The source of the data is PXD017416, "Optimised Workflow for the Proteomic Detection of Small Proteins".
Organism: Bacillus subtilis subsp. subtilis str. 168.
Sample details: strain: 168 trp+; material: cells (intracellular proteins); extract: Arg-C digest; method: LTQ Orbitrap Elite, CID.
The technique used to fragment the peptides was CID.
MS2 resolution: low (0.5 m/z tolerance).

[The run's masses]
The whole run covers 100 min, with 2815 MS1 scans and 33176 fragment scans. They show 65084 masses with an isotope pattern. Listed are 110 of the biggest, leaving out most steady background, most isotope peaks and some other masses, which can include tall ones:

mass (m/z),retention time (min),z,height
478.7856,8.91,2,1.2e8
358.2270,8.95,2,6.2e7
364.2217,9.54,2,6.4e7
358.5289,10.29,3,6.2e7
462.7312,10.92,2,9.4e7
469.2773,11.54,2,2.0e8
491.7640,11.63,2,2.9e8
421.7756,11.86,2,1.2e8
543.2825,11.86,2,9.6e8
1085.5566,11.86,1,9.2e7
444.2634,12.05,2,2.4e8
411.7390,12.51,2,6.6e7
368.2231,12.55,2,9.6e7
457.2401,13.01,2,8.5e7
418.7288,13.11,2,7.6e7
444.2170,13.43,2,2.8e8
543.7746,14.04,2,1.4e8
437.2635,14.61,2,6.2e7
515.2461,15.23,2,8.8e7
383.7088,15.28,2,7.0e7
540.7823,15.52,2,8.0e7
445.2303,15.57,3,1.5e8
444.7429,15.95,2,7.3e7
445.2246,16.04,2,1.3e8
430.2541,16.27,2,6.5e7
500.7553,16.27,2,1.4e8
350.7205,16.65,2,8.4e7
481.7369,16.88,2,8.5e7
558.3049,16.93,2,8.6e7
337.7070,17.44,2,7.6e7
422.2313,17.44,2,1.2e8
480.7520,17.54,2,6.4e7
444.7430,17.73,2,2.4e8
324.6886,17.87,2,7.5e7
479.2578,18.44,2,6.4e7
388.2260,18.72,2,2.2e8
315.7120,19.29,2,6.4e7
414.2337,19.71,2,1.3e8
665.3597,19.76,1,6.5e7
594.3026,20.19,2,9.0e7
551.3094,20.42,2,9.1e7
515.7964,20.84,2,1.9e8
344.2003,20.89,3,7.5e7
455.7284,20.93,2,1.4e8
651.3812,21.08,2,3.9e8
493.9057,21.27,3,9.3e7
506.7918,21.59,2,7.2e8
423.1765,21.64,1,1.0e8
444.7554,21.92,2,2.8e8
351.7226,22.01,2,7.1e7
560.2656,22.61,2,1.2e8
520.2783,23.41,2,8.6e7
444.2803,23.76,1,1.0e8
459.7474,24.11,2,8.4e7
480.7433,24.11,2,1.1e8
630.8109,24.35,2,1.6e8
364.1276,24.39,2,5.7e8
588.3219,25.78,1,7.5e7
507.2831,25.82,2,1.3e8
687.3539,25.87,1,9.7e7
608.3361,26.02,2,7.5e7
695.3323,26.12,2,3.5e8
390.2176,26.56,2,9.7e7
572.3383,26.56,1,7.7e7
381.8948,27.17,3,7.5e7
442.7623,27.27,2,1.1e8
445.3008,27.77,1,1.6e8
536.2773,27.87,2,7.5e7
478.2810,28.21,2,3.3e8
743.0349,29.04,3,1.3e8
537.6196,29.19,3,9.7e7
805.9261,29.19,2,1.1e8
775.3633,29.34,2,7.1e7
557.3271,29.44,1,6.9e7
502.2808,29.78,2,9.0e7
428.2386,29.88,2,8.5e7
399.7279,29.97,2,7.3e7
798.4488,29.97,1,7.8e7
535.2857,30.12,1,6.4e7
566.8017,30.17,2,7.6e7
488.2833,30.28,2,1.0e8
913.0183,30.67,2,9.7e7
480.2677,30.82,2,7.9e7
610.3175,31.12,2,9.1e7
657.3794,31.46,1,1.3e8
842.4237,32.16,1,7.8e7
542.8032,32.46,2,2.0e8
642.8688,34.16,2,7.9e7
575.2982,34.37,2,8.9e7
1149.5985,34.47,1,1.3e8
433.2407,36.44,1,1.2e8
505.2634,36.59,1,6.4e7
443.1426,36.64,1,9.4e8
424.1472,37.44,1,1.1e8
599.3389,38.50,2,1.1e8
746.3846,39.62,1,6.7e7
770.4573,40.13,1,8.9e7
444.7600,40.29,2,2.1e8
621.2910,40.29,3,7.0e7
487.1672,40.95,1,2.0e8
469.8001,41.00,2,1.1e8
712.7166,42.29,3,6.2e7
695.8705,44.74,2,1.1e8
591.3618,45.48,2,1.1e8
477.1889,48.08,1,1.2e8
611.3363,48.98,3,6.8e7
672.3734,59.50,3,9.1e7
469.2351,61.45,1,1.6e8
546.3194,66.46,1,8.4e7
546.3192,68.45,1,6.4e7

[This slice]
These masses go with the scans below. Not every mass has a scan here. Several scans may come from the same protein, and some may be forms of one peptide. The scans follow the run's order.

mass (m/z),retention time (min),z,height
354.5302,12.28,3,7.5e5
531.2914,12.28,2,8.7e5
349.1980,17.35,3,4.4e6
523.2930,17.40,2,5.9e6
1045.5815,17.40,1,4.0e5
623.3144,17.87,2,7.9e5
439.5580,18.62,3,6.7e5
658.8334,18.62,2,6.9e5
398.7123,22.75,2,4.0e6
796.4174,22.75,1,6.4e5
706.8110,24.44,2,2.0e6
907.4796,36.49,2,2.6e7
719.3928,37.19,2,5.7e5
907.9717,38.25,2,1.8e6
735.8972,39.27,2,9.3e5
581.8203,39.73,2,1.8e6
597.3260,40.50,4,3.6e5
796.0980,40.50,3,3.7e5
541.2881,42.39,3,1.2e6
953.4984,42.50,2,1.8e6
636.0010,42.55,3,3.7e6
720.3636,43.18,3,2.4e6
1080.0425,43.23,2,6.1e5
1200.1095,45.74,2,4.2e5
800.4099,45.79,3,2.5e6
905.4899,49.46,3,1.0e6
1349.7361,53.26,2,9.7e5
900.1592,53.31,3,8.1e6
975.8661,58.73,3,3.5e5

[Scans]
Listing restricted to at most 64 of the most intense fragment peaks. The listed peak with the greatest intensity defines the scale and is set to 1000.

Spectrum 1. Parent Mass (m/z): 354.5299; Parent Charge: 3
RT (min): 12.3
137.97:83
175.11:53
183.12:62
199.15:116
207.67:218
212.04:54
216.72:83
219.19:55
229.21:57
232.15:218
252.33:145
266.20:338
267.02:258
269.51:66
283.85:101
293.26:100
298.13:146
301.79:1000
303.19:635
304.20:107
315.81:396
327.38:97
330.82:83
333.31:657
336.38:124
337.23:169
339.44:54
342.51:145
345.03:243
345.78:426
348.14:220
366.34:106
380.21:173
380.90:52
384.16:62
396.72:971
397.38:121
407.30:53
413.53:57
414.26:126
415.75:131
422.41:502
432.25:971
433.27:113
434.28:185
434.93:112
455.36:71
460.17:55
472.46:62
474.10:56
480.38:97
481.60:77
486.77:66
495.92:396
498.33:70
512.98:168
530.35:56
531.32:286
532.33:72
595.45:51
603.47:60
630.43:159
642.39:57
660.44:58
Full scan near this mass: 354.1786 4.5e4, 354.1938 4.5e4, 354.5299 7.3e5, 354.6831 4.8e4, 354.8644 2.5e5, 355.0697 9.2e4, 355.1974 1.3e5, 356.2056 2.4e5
Shortlist:
  AM(ox)KLAVEAGR (99%)
Labelled peaks:
y1: 175.11
y4++: 216.72
b2: 219.19
y2: 232.15
y5++ or b5++: 266.20
y6++: 301.79
y3: 303.19
b6++: 315.81
b7++: 380.21
y4-H2O: 414.26
b8++: 415.75
y8++: 422.41
y4: 432.25
y4 M+1: 433.27
y9++: 495.92
y5 or b5: 531.32
b6: 630.43

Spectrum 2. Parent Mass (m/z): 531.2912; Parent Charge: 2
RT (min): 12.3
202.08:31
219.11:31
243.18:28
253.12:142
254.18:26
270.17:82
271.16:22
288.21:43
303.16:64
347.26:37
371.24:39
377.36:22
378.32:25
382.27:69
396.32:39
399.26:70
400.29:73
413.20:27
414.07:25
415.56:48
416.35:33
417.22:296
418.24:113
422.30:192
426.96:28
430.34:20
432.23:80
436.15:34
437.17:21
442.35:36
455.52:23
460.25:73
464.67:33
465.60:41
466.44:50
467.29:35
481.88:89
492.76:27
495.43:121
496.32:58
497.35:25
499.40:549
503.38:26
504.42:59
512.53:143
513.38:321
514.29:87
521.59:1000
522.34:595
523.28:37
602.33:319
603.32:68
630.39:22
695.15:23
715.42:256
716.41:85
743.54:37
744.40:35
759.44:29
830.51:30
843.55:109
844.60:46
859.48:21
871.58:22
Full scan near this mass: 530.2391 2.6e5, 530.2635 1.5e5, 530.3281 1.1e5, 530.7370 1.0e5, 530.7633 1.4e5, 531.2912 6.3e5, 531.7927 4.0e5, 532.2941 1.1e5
The same neutral mass as scan 1, in a different charge state and at about the same time. Recurring here: that scan's b2, b6, y3 and y8++.
Shortlist:
  AM(ox)KLAVEAGR (99%)
Labelled peaks:
b2: 219.11
y3: 303.16
b3: 347.26
y8++: 422.30
b4-H2O: 442.35
b4: 460.25
b5-H2O: 513.38
y6: 602.33
y6 M+1: 603.32
b6: 630.39
y7: 715.42
y7 M+1: 716.41
b7: 759.44
b8: 830.51
y8: 843.55
y8 M+1: 844.60
a9: 859.48

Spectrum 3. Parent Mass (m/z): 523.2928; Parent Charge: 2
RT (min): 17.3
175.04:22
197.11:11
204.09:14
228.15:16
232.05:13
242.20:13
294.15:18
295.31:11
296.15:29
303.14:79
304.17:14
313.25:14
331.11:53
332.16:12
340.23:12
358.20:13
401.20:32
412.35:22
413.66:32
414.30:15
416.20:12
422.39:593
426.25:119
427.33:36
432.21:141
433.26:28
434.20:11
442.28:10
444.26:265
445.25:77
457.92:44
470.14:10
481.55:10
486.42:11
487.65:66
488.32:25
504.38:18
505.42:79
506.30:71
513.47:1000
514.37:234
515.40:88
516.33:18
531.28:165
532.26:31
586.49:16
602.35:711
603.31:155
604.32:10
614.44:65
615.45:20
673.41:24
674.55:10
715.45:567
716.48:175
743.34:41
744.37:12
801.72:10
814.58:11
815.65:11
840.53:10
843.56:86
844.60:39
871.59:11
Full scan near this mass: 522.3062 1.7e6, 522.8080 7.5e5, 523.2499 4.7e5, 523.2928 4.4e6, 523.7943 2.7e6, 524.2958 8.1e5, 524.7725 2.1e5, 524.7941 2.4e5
Compared with scan 2, the neutral mass is about 16.00 Da lighter. Shared peaks include that scan's y6, y7, y8 and y8++. Shifted by that mass: that scan's b3 to 331.11, b4 to 444.26, b6 to 614.44, b7 to 743.34.
Shortlist:
  AMKLAVEAGR (99%)
Labelled peaks:
b3: 331.11
y8++: 422.39
b4-H2O: 426.25
y4: 432.21
y4 M+1: 433.26
b4: 444.26
b4 M+1: 445.25
y5: 531.28
y5 M+1: 532.26
y6: 602.35
y6 M+1: 603.31
b6: 614.44
b6 M+1: 615.45
y7: 715.45
y7 M+1: 716.48
b7: 743.34
b7 M+1: 744.37
y8: 843.56
y8 M+1: 844.60

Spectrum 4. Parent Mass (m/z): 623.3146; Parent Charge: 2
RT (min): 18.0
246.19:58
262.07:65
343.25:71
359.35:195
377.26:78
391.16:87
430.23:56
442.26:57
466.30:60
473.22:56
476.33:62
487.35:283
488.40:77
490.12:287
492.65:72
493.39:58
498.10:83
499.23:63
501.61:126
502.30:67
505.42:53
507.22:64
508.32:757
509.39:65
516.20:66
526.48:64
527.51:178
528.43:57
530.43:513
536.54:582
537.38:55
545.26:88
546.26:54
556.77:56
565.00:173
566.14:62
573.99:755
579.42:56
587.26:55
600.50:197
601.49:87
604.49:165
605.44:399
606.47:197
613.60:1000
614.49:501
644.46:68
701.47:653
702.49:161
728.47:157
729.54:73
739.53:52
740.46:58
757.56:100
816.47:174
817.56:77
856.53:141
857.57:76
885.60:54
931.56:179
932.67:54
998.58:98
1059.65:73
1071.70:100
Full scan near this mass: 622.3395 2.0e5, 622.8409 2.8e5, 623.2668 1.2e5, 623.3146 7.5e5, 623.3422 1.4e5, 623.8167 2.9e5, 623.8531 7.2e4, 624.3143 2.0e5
Shortlist:
  VSGADDPVKMAR (99%)
Labelled peaks:
y2: 246.19
y3-H2O: 359.35
y3: 377.26
b5: 430.23
y8++: 466.30
y4-H2O: 487.35
y4: 505.42
y10++: 530.43
b11++: 536.54
b6: 545.26
y11-H2O++: 565.00
y11++: 573.99
y5: 604.49
y6: 701.47
y6 M+1: 702.49
y7: 816.47
y7 M+1: 817.56
y8: 931.56
y8 M+1: 932.67
y10: 1059.65
b11: 1071.70

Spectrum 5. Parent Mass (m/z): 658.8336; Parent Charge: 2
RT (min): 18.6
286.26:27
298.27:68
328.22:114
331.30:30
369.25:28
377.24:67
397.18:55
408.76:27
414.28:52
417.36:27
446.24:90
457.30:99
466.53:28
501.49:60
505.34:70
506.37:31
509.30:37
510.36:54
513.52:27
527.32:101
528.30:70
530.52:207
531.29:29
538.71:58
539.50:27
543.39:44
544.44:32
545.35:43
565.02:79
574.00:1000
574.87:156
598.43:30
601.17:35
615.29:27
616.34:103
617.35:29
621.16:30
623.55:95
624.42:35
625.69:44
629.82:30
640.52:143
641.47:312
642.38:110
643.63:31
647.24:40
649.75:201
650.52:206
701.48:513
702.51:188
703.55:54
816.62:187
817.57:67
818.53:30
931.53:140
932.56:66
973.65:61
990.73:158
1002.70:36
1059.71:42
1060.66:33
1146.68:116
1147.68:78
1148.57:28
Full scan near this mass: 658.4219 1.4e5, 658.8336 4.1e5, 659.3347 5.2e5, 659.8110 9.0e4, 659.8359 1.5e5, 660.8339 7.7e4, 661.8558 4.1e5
Compared with scan 4, the neutral mass is about 71.04 Da heavier. The peaks in common include scan 4's y3, y4, y6, y7, y8, y10, y10++ and y11++. Moved by the same mass: that scan's b6 to 616.34 (b7 here).
Shortlist:
  AVSGADDPVKMAR (99%)
Labelled peaks:
y3: 377.24
y7++: 408.76
y8-H2O++: 457.30
y4: 505.34
y4 M+1: 506.37
y10++: 530.52
y11++: 574.00
b7: 616.34
b7 M+1: 617.35
y12++: 623.55
p-H2O++: 649.75
y6: 701.48
y6 M+1: 702.51
y7: 816.62
y7 M+1: 817.57
y8: 931.53
y8 M+1: 932.56
y9: 1002.70
y10: 1059.71
y10 M+1: 1060.66
y11: 1146.68
y11 M+1: 1147.68

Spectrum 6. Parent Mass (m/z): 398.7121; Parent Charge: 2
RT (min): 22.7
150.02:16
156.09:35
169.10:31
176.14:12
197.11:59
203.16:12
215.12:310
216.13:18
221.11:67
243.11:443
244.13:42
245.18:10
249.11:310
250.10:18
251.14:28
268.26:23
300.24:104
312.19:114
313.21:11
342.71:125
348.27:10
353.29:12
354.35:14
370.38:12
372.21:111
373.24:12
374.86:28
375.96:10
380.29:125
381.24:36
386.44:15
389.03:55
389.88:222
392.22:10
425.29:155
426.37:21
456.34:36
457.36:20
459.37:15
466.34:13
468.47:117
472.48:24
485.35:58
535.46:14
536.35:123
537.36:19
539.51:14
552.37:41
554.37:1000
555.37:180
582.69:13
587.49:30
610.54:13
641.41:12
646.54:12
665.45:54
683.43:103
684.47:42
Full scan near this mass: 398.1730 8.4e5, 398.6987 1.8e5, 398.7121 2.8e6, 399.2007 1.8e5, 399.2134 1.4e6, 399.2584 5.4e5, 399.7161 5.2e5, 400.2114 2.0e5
Shortlist:
  LEELGVH (99%)
Labelled peaks:
y1: 156.09
a2: 215.12
b2: 243.11
y3: 312.19
b3: 372.21
b3 M+1: 373.24
p-H2O++: 389.88
y4: 425.29
y4 M+1: 426.37
b4: 485.35
y5-H2O: 536.35
y5-H2O M+1: 537.36
y5: 554.37
y5 M+1: 555.37
y6-H2O: 665.45
y6: 683.43
y6 M+1: 684.47

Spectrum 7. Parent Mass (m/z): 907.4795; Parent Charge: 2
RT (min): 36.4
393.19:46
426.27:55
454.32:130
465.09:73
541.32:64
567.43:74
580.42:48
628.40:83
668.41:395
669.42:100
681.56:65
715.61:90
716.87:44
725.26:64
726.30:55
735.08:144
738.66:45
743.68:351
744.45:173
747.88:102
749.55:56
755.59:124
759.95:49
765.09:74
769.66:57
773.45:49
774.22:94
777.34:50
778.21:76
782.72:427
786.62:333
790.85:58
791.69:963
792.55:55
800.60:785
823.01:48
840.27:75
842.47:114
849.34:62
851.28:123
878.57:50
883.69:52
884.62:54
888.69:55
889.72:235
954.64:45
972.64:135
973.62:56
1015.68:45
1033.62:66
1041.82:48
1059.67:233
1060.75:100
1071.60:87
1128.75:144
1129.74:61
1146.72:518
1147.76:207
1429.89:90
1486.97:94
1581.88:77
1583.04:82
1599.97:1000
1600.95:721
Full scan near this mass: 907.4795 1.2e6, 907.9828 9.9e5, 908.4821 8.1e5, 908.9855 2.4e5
Shortlist:
  IPLKQYGTASSPGEGLPV (99%)
Labelled peaks:
b5: 580.42
y7: 668.41
y7 M+1: 669.42
a6 or b14++: 715.61
b6: 743.68
y8: 755.59
b16-H2O++: 791.69
b7: 800.60
y9: 842.47
y17++: 851.28
b8-H2O: 883.69
b8-NH3: 884.62
b9-H2O: 954.64
b9: 972.64
b9 M+1: 973.62
b10-H2O: 1041.82
b10: 1059.67
b10 M+1: 1060.75
y12: 1071.60
b11-H2O: 1128.75
b11: 1146.72
b11 M+1: 1147.76
b14: 1429.89
b15: 1486.97
b16-H2O: 1581.88
b16-NH3: 1583.04
b16: 1599.97
b16 M+1: 1600.95

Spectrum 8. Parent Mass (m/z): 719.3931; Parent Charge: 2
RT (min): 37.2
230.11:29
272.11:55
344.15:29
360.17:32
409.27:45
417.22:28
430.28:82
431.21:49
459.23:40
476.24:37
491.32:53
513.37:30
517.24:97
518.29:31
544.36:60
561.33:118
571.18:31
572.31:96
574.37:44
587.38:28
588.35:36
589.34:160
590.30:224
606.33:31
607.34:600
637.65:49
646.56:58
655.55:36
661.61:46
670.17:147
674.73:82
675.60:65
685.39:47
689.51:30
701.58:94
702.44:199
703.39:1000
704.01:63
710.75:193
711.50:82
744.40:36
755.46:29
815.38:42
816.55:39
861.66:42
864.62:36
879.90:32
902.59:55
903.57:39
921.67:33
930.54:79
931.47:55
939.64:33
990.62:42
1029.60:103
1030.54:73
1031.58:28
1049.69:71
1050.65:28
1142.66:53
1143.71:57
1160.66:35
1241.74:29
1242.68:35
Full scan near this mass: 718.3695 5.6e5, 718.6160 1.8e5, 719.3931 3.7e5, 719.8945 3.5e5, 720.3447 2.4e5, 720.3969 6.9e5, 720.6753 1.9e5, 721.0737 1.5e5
Shortlist:
  VPVIVDAGIGSPKDA (99%)
Labelled peaks:
b4: 409.27
y4: 430.28
y5: 517.24
y5 M+1: 518.29
y6: 574.37
y14++: 670.17
p-H2O++: 710.75
y8: 744.40
y9: 815.38
b9: 864.62
b10: 921.67
y10: 930.54
y10 M+1: 931.47
b11-H2O: 990.62
y11: 1029.60
y11 M+1: 1030.54
y12: 1142.66
y13: 1241.74

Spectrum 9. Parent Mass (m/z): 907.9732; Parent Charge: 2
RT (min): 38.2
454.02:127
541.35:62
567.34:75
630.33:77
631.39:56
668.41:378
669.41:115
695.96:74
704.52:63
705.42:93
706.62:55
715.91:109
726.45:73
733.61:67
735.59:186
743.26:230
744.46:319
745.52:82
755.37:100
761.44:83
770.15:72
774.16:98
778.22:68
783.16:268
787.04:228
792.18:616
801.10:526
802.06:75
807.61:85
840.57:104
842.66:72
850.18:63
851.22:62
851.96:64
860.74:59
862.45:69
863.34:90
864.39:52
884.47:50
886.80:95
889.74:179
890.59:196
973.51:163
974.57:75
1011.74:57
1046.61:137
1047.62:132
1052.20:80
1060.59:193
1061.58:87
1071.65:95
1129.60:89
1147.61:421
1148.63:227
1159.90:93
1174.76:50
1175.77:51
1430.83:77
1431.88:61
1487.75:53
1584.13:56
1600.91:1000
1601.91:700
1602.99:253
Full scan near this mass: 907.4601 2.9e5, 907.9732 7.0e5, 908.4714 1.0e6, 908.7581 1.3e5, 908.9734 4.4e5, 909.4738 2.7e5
Relative to scan 7, this peptide measures about 0.99 Da heavier. Recurring here: scan 7's y7, y8 and y12.
Shortlist:
  IPLKQ(deam)YGTASSPGEGLPV (75%)
  anything else (25%)
Labelled peaks:
y7: 668.41
y7 M+1: 669.41
b14++: 715.91
b6-H2O: 726.45
b6: 744.46
b6 M+1: 745.52
y8: 755.37
b16++: 801.10
b8-H2O: 884.47
b9: 973.51
b9 M+1: 974.57
b10: 1060.59
b10 M+1: 1061.58
y12: 1071.65
b11-H2O: 1129.60
b11: 1147.61
b11 M+1: 1148.63
b14: 1430.83
b14 M+1: 1431.88
b15: 1487.75
b16: 1600.91
b16 M+1: 1601.91

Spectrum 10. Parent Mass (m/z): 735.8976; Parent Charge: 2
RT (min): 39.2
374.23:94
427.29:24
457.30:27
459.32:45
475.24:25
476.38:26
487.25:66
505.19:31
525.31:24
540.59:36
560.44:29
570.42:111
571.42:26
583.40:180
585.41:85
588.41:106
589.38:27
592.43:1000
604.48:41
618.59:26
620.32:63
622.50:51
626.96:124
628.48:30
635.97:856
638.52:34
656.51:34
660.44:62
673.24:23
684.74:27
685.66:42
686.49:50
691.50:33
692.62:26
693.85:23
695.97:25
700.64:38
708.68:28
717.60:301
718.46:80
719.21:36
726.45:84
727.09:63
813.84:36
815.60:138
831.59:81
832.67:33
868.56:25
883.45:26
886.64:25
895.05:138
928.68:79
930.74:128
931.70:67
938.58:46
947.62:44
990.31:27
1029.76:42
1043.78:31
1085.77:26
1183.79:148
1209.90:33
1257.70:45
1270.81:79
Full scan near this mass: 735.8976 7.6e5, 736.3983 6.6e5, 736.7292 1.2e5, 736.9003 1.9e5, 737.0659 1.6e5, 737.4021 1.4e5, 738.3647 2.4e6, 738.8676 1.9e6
Shortlist:
  SISPGTIETPLIDK (90%)
Labelled peaks:
b6-H2O: 525.31
y11-H2O++: 583.40
y5: 585.41
y11++: 592.43
y12-H2O++: 626.96
a7: 628.48
y12++: 635.97
b7-H2O: 638.52
b7: 656.51
y6: 686.49
y7: 815.60
b9-H2O: 868.56
b9: 886.64
y8: 928.68
y9: 1029.76
y11: 1183.79
b12: 1209.90
y12: 1270.81

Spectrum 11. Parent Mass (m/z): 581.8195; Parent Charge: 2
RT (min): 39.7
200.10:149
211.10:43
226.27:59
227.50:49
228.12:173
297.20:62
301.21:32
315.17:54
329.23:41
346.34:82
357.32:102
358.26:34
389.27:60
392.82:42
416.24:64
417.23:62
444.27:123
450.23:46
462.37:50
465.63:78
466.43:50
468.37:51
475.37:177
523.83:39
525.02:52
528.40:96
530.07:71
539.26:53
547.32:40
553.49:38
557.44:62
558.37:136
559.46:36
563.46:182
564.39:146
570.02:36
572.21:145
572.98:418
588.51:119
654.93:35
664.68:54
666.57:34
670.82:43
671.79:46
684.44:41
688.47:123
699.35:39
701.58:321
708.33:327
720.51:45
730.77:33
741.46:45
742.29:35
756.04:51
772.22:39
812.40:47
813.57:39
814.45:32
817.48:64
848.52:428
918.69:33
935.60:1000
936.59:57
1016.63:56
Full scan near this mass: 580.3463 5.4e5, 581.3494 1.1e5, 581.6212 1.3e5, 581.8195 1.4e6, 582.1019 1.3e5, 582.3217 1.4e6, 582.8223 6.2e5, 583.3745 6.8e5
Shortlist:
  NLSFIIEQAK (90%)
Labelled peaks:
a2 or y2-H2O: 200.10
b2-NH3: 211.10
b2: 228.12
b3-H2O: 297.20
b3: 315.17
y3-NH3: 329.23
y3: 346.34
b4-H2O: 444.27
b4: 462.37
y8++: 468.37
y4: 475.37
b5-H2O: 557.44
b5-NH3: 558.37
b5-NH3 M+1: 559.46
p-H2O++: 572.98
y5: 588.51
y6-NH3: 684.44
b6: 688.47
y6: 701.58
b7: 817.48
y7: 848.52
y8: 935.60
y8 M+1: 936.59
b9: 1016.63

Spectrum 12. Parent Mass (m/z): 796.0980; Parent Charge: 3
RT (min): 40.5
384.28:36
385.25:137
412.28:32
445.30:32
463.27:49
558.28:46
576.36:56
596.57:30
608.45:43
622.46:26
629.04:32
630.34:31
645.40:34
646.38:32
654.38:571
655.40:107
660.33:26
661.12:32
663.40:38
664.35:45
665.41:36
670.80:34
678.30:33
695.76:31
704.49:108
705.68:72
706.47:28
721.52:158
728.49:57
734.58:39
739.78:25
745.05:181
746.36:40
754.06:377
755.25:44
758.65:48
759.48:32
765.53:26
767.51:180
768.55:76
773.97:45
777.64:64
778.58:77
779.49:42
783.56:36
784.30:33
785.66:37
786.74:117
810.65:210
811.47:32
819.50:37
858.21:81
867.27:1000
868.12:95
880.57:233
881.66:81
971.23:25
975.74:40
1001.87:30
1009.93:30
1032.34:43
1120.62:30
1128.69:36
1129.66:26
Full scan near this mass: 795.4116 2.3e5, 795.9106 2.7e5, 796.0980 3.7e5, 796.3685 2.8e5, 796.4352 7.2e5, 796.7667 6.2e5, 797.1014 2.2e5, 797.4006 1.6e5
Shortlist:
  SVHIGAEKGQIADTVLLPGDPLR (90%)
Labelled peaks:
y3: 385.25
y6: 654.38
y6 M+1: 655.40
b14++: 704.49
b15-H2O++: 745.05
b15++: 754.06
y7: 767.51
y7 M+1: 768.55
b16++: 810.65
b17-H2O++: 858.21
b17++: 867.27
y8: 880.57
y8 M+1: 881.66
y19++: 975.74
b11: 1120.62

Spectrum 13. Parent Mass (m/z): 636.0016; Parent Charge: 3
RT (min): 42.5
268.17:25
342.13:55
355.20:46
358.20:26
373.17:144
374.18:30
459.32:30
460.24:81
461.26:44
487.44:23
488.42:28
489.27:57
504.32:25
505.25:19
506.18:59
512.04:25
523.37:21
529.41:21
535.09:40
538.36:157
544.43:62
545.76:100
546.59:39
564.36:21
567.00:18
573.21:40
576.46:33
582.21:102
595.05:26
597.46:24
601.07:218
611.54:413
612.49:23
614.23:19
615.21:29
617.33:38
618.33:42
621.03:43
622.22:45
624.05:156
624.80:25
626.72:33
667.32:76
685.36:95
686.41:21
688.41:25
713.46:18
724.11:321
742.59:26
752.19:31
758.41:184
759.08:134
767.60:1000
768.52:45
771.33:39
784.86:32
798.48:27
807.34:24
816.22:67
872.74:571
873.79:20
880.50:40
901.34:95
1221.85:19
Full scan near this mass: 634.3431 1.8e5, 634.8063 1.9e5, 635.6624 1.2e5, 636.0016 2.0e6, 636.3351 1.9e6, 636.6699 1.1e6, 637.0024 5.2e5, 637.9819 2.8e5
Shortlist:
  KLEELGVHAIMPGASPIGS (99%)
Labelled peaks:
y4-H2O: 355.20
y4: 373.17
y4 M+1: 374.18
y5: 460.24
b9++: 489.27
b10++: 545.76
b17+++: 582.21
b18+++: 601.07
b11++: 611.54
y8-H2O: 667.32
y8: 685.36
y8 M+1: 686.41
b13++: 688.41
b14++: 724.11
b15-H2O++: 758.41
b15++: 767.60
b17++: 872.74
b18++: 901.34

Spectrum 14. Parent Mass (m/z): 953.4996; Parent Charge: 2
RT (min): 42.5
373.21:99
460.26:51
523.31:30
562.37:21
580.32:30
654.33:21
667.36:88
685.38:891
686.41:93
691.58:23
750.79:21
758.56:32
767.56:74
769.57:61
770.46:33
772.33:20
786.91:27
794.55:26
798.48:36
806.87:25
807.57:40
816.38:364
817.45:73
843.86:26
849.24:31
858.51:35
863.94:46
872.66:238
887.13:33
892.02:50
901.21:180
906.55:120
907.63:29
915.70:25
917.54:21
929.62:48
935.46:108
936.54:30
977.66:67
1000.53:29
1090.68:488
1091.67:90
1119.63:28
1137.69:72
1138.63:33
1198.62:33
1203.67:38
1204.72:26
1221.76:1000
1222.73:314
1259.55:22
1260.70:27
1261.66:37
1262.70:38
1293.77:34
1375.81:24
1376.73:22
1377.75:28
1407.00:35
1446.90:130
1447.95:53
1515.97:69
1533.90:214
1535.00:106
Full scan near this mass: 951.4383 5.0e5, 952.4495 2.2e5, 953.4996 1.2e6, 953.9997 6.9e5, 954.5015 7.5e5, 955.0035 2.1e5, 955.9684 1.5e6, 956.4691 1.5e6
Same neutral mass as scan 13, in a different charge state and at about the same time. Recurring here: scan 13's b17++, b18++, y4, y5 and y8.
Shortlist:
  KLEELGVHAIMPGASPIGS (99%)
Labelled peaks:
y4: 373.21
y5: 460.26
y8-H2O: 667.36
y8: 685.38
y8 M+1: 686.41
b7: 769.57
b7 M+1: 770.46
y9-H2O: 798.48
y9: 816.38
y9 M+1: 817.45
b17++: 872.66
b18++: 901.21
b8: 906.55
b8 M+1: 907.63
y10: 929.62
b9: 977.66
y11: 1000.53
b10: 1090.68
b10 M+1: 1091.67
y12-H2O: 1119.63
y12: 1137.69
y12 M+1: 1138.63
b11-H2O: 1203.67
b11: 1221.76
b11 M+1: 1222.73
y14: 1293.77
b13: 1375.81
b13 M+1: 1376.73
b14: 1446.90
b14 M+1: 1447.95
b15-H2O: 1515.97
b15: 1533.90
b15 M+1: 1535.00

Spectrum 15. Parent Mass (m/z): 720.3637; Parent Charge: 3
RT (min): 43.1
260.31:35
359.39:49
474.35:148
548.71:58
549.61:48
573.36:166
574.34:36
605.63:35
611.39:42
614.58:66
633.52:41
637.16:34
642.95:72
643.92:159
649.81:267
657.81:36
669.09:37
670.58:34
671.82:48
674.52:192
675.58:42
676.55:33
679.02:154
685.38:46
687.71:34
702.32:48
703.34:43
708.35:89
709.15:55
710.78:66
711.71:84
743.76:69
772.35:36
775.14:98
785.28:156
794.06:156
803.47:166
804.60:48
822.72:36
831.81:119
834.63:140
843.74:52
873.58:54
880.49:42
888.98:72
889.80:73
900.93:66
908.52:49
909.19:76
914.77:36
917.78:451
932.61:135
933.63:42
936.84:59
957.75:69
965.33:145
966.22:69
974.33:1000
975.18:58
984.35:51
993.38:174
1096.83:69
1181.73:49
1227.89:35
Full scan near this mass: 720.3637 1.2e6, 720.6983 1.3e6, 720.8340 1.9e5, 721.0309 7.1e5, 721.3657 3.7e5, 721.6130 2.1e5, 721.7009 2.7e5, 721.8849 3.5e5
Shortlist:
  VIIGDINKDQMEETVDAIR (90%)
Labelled peaks:
y3: 359.39
y4: 474.35
y5: 573.36
y5 M+1: 574.34
b6: 611.39
b11++: 614.58
y17+++: 649.81
y6: 674.52
y6 M+1: 675.58
b12++: 679.02
y13++: 775.14
b14++: 794.06
y7: 803.47
y7 M+1: 804.60
y14++: 831.81
b15-H2O++: 834.63
b15++: 843.74
y15++: 888.98
y16++: 917.78
y8: 932.61
y8 M+1: 933.63
y17++: 974.33
b18++: 993.38
b10: 1096.83

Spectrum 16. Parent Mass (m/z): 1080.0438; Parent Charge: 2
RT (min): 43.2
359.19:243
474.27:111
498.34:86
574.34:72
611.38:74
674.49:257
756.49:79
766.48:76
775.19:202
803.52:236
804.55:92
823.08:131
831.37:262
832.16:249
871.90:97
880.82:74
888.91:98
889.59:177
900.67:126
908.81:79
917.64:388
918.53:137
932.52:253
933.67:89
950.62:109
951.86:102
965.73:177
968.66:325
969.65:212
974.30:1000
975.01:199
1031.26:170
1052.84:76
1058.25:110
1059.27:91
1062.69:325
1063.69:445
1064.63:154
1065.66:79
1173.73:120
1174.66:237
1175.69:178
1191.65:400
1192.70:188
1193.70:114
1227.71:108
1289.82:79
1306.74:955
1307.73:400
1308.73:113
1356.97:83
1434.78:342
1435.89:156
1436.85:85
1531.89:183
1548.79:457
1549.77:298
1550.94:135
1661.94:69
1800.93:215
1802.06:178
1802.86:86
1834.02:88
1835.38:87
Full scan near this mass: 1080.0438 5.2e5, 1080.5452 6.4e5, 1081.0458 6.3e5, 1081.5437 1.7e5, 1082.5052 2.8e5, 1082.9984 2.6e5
Same neutral mass as scan 15, in a different charge state and at about the same time. The peaks in common include that scan's y3, y4, y6, y7, y8, y13++, y16++ and y17++.
Shortlist:
  VIIGDINKDQMEETVDAIR (99%)
Labelled peaks:
y3: 359.19
y4: 474.27
b5: 498.34
b6: 611.38
y6: 674.49
y13++: 775.19
y7: 803.52
y7 M+1: 804.55
y16++: 917.64
y8: 932.52
y8 M+1: 933.67
b9-H2O: 950.62
b9: 968.66
b9 M+1: 969.65
y17++: 974.30
y9: 1063.69
y9 M+1: 1064.63
y10-H2O: 1173.73
y10-NH3: 1174.66
y10-NH3 M+1: 1175.69
y10: 1191.65
y10 M+1: 1192.70
b11: 1227.71
y11-NH3: 1289.82
y11: 1306.74
y11 M+1: 1307.73
y12: 1434.78
y12 M+1: 1435.89
y13-NH3: 1531.89
y13: 1548.79
y13 M+1: 1549.77
y14: 1661.94
b16: 1800.93
b16 M+1: 1802.06
y16: 1834.02

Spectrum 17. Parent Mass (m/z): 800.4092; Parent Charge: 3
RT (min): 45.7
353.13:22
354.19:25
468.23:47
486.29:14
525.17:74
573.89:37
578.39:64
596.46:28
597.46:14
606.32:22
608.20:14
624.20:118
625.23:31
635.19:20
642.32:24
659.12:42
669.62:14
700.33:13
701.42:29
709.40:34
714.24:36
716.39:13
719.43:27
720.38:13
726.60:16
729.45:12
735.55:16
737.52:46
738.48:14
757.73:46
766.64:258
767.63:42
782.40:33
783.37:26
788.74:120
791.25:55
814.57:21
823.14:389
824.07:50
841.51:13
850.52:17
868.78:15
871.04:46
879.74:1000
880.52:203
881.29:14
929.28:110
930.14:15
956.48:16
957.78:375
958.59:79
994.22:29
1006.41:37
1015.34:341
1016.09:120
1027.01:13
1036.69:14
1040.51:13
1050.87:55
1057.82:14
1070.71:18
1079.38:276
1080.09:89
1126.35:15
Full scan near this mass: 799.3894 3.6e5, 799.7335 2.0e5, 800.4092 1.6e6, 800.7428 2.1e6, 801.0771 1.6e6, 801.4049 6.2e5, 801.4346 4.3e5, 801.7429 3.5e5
Shortlist:
  ELGADGVLLNTAVSGADDPVKMAR (99%)
Labelled peaks:
b4-H2O: 353.13
b5-H2O: 468.23
b6-H2O: 525.17
y11++: 573.89
b7-H2O: 624.20
b7-H2O M+1: 625.23
b7: 642.32
y13++: 659.12
y6: 701.42
y14++: 709.40
y15++: 766.64
y16++: 823.14
y17++: 879.74
y18++: 929.28
y19++: 957.78
y20++: 1015.34
y21++: 1050.87
y22++: 1079.38

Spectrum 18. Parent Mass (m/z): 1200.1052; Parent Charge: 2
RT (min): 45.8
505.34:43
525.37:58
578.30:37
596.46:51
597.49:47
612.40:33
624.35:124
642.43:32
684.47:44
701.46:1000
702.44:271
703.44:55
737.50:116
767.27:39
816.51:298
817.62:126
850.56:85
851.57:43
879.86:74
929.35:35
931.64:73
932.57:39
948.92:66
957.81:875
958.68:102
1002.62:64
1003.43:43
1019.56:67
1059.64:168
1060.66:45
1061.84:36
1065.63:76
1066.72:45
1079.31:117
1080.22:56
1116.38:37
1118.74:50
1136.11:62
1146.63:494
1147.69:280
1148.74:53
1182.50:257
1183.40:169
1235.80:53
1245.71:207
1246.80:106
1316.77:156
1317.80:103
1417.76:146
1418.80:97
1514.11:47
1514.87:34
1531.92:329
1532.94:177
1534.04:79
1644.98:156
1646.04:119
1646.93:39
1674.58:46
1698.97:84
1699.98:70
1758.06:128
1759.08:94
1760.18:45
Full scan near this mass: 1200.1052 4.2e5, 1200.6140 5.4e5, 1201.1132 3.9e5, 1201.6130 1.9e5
The same neutral mass as scan 17, at another charge and at about the same time. Shared peaks include that scan's b7, y6, y19++ and y22++.
Shortlist:
  ELGADGVLLNTAVSGADDPVKMAR (99%)
Labelled peaks:
y4: 505.34
b6-H2O: 525.37
b7-H2O: 624.35
b7: 642.43
y6-NH3: 684.47
y6: 701.46
y6 M+1: 702.44
b8-H2O: 737.50
y7: 816.51
y7 M+1: 817.62
b9-H2O: 850.56
y8: 931.64
y8 M+1: 932.57
y19++: 957.81
y9: 1002.62
y9 M+1: 1003.43
y10: 1059.64
y10 M+1: 1060.66
b11-H2O: 1065.63
y22++: 1079.31
y11: 1146.63
y11 M+1: 1147.69
b13-H2O: 1235.80
y12: 1245.71
y12 M+1: 1246.80
y13: 1316.77
y13 M+1: 1317.80
y14: 1417.76
y14 M+1: 1418.80
y15: 1531.92
y15 M+1: 1532.94
y16: 1644.98
y16 M+1: 1646.04
b18: 1698.97
b18 M+1: 1699.98
y17: 1758.06
y17 M+1: 1759.08

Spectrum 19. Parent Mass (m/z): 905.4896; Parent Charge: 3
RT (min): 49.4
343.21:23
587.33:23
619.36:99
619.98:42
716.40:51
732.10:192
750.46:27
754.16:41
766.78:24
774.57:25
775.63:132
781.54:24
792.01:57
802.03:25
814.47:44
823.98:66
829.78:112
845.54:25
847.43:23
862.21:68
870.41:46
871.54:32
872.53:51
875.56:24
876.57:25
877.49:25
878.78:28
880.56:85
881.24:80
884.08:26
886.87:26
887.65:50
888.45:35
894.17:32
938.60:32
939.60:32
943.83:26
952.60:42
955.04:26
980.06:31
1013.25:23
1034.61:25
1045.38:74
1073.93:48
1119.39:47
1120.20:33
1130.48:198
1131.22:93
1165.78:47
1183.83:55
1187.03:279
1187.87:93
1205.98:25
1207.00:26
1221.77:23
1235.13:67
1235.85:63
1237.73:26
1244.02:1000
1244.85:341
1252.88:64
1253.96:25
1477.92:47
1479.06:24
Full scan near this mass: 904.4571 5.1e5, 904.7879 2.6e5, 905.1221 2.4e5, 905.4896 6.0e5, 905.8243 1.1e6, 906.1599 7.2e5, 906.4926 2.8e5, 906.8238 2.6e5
Shortlist:
  KLEELGVHAIM(ox)PGASPIGSGQGILNPL (90%)
Labelled peaks:
b11++: 619.36
b14++: 732.10
b15++: 775.63
b25+++: 829.78
b17++ or y9-H2O: 880.56
b19++: 952.60
b23++: 1130.48
y12: 1165.78
b24++: 1187.03
b11: 1237.73
b25++: 1244.02
y13: 1252.88
y13 M+1: 1253.96
y16: 1477.92
y16 M+1: 1479.06

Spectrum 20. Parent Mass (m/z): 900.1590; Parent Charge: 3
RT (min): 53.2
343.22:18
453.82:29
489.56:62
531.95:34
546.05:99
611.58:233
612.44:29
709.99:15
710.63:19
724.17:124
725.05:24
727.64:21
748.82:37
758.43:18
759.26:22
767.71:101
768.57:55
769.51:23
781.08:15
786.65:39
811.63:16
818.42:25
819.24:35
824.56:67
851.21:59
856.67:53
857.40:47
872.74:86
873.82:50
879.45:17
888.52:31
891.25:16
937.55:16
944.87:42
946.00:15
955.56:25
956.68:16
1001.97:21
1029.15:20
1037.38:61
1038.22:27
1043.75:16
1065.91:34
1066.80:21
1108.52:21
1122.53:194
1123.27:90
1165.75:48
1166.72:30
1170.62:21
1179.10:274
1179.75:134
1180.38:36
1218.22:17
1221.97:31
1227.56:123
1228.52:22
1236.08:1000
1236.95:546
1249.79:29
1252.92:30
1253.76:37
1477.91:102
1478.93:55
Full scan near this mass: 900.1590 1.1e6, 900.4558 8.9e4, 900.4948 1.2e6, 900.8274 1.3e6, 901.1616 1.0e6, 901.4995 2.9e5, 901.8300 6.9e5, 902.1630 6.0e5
Relative to scan 19, the neutral mass is about 15.99 Da lighter. The peaks in common include scan 19's y12 and y16. Shifted by that mass, divided by the ion's charge: that scan's b11++ to 611.58, b14++ to 724.17, b15++ to 767.71, b23++ to 1122.53, b24++ to 1179.10.
Shortlist:
  KLEELGVHAIMPGASPIGSGQGILNPL (99%)
Labelled peaks:
b10++: 546.05
b11++: 611.58
b14++: 724.17
b15++: 767.71
b17++: 872.74
b8-H2O: 888.52
y10: 955.56
y10 M+1: 956.68
b23++: 1122.53
y12: 1165.75
y12 M+1: 1166.72
b24++: 1179.10
b25++: 1236.08
y16: 1477.91
y16 M+1: 1478.93

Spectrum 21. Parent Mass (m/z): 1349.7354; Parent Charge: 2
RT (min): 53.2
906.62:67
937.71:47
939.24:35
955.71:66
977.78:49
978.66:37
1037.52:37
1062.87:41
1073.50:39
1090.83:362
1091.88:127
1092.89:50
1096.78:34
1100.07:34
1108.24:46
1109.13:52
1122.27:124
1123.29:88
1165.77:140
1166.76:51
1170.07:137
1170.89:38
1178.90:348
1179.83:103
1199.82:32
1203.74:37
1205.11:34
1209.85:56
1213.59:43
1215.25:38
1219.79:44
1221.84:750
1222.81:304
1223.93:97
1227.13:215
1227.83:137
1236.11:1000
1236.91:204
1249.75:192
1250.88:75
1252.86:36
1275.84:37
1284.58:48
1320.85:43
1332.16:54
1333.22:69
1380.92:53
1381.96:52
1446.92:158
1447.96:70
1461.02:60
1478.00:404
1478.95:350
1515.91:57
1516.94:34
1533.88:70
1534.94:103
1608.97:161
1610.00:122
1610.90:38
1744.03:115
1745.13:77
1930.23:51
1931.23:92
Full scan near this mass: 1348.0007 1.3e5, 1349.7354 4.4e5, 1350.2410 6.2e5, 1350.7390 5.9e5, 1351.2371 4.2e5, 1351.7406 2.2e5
Same neutral mass as scan 20, at another charge and at about the same time. The peaks in common include that scan's b23++, b24++, b25++, y10, y12 and y16.
Shortlist:
  KLEELGVHAIMPGASPIGSGQGILNPL (99%)
Labelled peaks:
b8: 906.62
y10-H2O: 937.71
y10: 955.71
b9: 977.78
b9 M+1: 978.66
a10: 1062.87
b10: 1090.83
b10 M+1: 1091.88
b23++: 1122.27
y12: 1165.77
y12 M+1: 1166.76
b24++: 1178.90
b11-H2O: 1203.74
b11: 1221.84
b11 M+1: 1222.81
b25++: 1236.11
y13: 1252.86
y15: 1380.92
y15 M+1: 1381.96
b14: 1446.92
b14 M+1: 1447.96
y16: 1478.00
y16 M+1: 1478.95
b15-H2O: 1515.91
b15: 1533.88
y17: 1608.97
y17 M+1: 1610.00
b17: 1744.03
b17 M+1: 1745.13
y20: 1930.23

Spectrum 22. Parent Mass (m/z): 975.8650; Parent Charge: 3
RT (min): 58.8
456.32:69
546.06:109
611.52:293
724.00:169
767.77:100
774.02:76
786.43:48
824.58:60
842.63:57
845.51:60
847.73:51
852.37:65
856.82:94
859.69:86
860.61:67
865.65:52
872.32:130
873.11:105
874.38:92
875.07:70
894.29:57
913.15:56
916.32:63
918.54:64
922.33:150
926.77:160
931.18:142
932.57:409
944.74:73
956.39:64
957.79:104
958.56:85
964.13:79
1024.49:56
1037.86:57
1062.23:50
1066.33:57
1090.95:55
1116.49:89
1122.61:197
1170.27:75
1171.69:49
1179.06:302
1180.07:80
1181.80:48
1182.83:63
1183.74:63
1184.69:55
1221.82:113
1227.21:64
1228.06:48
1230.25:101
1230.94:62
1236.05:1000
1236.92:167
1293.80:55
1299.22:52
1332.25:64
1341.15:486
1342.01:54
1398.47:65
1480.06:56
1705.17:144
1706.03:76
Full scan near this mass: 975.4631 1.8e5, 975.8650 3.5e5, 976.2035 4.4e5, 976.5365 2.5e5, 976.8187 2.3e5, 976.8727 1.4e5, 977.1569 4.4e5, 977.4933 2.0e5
Compared with scan 21, this peptide measures about 227.12 Da heavier. Recurring here: scan 21's b11, b24++ and b25++. Moved by the same mass: that scan's y10 to 1182.83 (y12 here), y16 to 1705.17 (y18 here).
Shortlist:
  KLEELGVHAIMPGASPIGSGQGILNPLNL (90%)
Labelled peaks:
y4: 456.32
b10++: 546.06
b11++: 611.52
b14++: 724.00
b15++: 767.77
b26+++: 856.82
b17++: 872.32
b28+++: 932.57
b19++: 944.74
b20-H2O++: 964.13
b24++: 1179.06
y12: 1182.83
b11: 1221.82
b25++: 1236.05
b27++: 1341.15
y18: 1705.17
y18 M+1: 1706.03

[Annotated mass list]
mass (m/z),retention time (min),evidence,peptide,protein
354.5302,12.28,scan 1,AM(ox)KLAVEAGR,thiG
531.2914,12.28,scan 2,AM(ox)KLAVEAGR,thiG
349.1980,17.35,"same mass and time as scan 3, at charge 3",AMKLAVEAGR,thiG
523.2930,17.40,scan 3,AMKLAVEAGR,thiG
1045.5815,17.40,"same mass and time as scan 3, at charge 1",AMKLAVEAGR,thiG
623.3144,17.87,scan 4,VSGADDPVKMAR,thiG
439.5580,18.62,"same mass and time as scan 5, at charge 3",AVSGADDPVKMAR,thiG
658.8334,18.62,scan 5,AVSGADDPVKMAR,thiG
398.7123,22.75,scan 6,LEELGVH,thiG
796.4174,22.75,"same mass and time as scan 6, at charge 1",LEELGVH,thiG
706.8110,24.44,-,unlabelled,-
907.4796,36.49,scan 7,IPLKQYGTASSPGEGLPV,thiG
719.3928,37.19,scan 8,VPVIVDAGIGSPKDA,thiG
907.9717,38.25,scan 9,IPLKQ(deam)YGTASSPGEGLPV (uncertain),"thiG, if the peptide is right"
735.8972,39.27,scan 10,SISPGTIETPLIDK,yxbG
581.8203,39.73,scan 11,NLSFIIEQAK,thiG
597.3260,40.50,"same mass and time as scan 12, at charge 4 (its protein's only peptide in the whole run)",SVHIGAEKGQIADTVLLPGDPLR,deoD (rests on one peptide)
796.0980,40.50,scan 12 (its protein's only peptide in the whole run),SVHIGAEKGQIADTVLLPGDPLR,deoD (rests on one peptide)
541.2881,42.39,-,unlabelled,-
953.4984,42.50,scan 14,KLEELGVHAIMPGASPIGS,thiG
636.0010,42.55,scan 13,KLEELGVHAIMPGASPIGS,thiG
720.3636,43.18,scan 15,VIIGDINKDQMEETVDAIR,yxbG
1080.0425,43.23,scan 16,VIIGDINKDQMEETVDAIR,yxbG
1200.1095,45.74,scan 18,ELGADGVLLNTAVSGADDPVKMAR,thiG
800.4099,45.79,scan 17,ELGADGVLLNTAVSGADDPVKMAR,thiG
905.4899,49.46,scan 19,KLEELGVHAIM(ox)PGASPIGSGQGILNPL,thiG
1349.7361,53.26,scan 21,KLEELGVHAIMPGASPIGSGQGILNPL,thiG
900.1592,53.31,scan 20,KLEELGVHAIMPGASPIGSGQGILNPL,thiG
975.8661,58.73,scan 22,KLEELGVHAIMPGASPIGSGQGILNPLNL,thiG

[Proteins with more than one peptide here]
- Scans 1, 2, 3, 4, 5, 6, 7, 8, 11, 13, 14, 17, 18, 19, 20, 21 and 22: 11 peptides of Thiazole synthase (thiG, O31618). These scans cover residues 142-193, 198-231 and 239-256 of its 256 residues. Scan 9 may belong here too.
- Scans 10, 15 and 16: 2 peptides of Uncharacterized oxidoreductase YxbG (yxbG, P46331). These scans cover residues 33-51 and 182-195 of its 273 residues.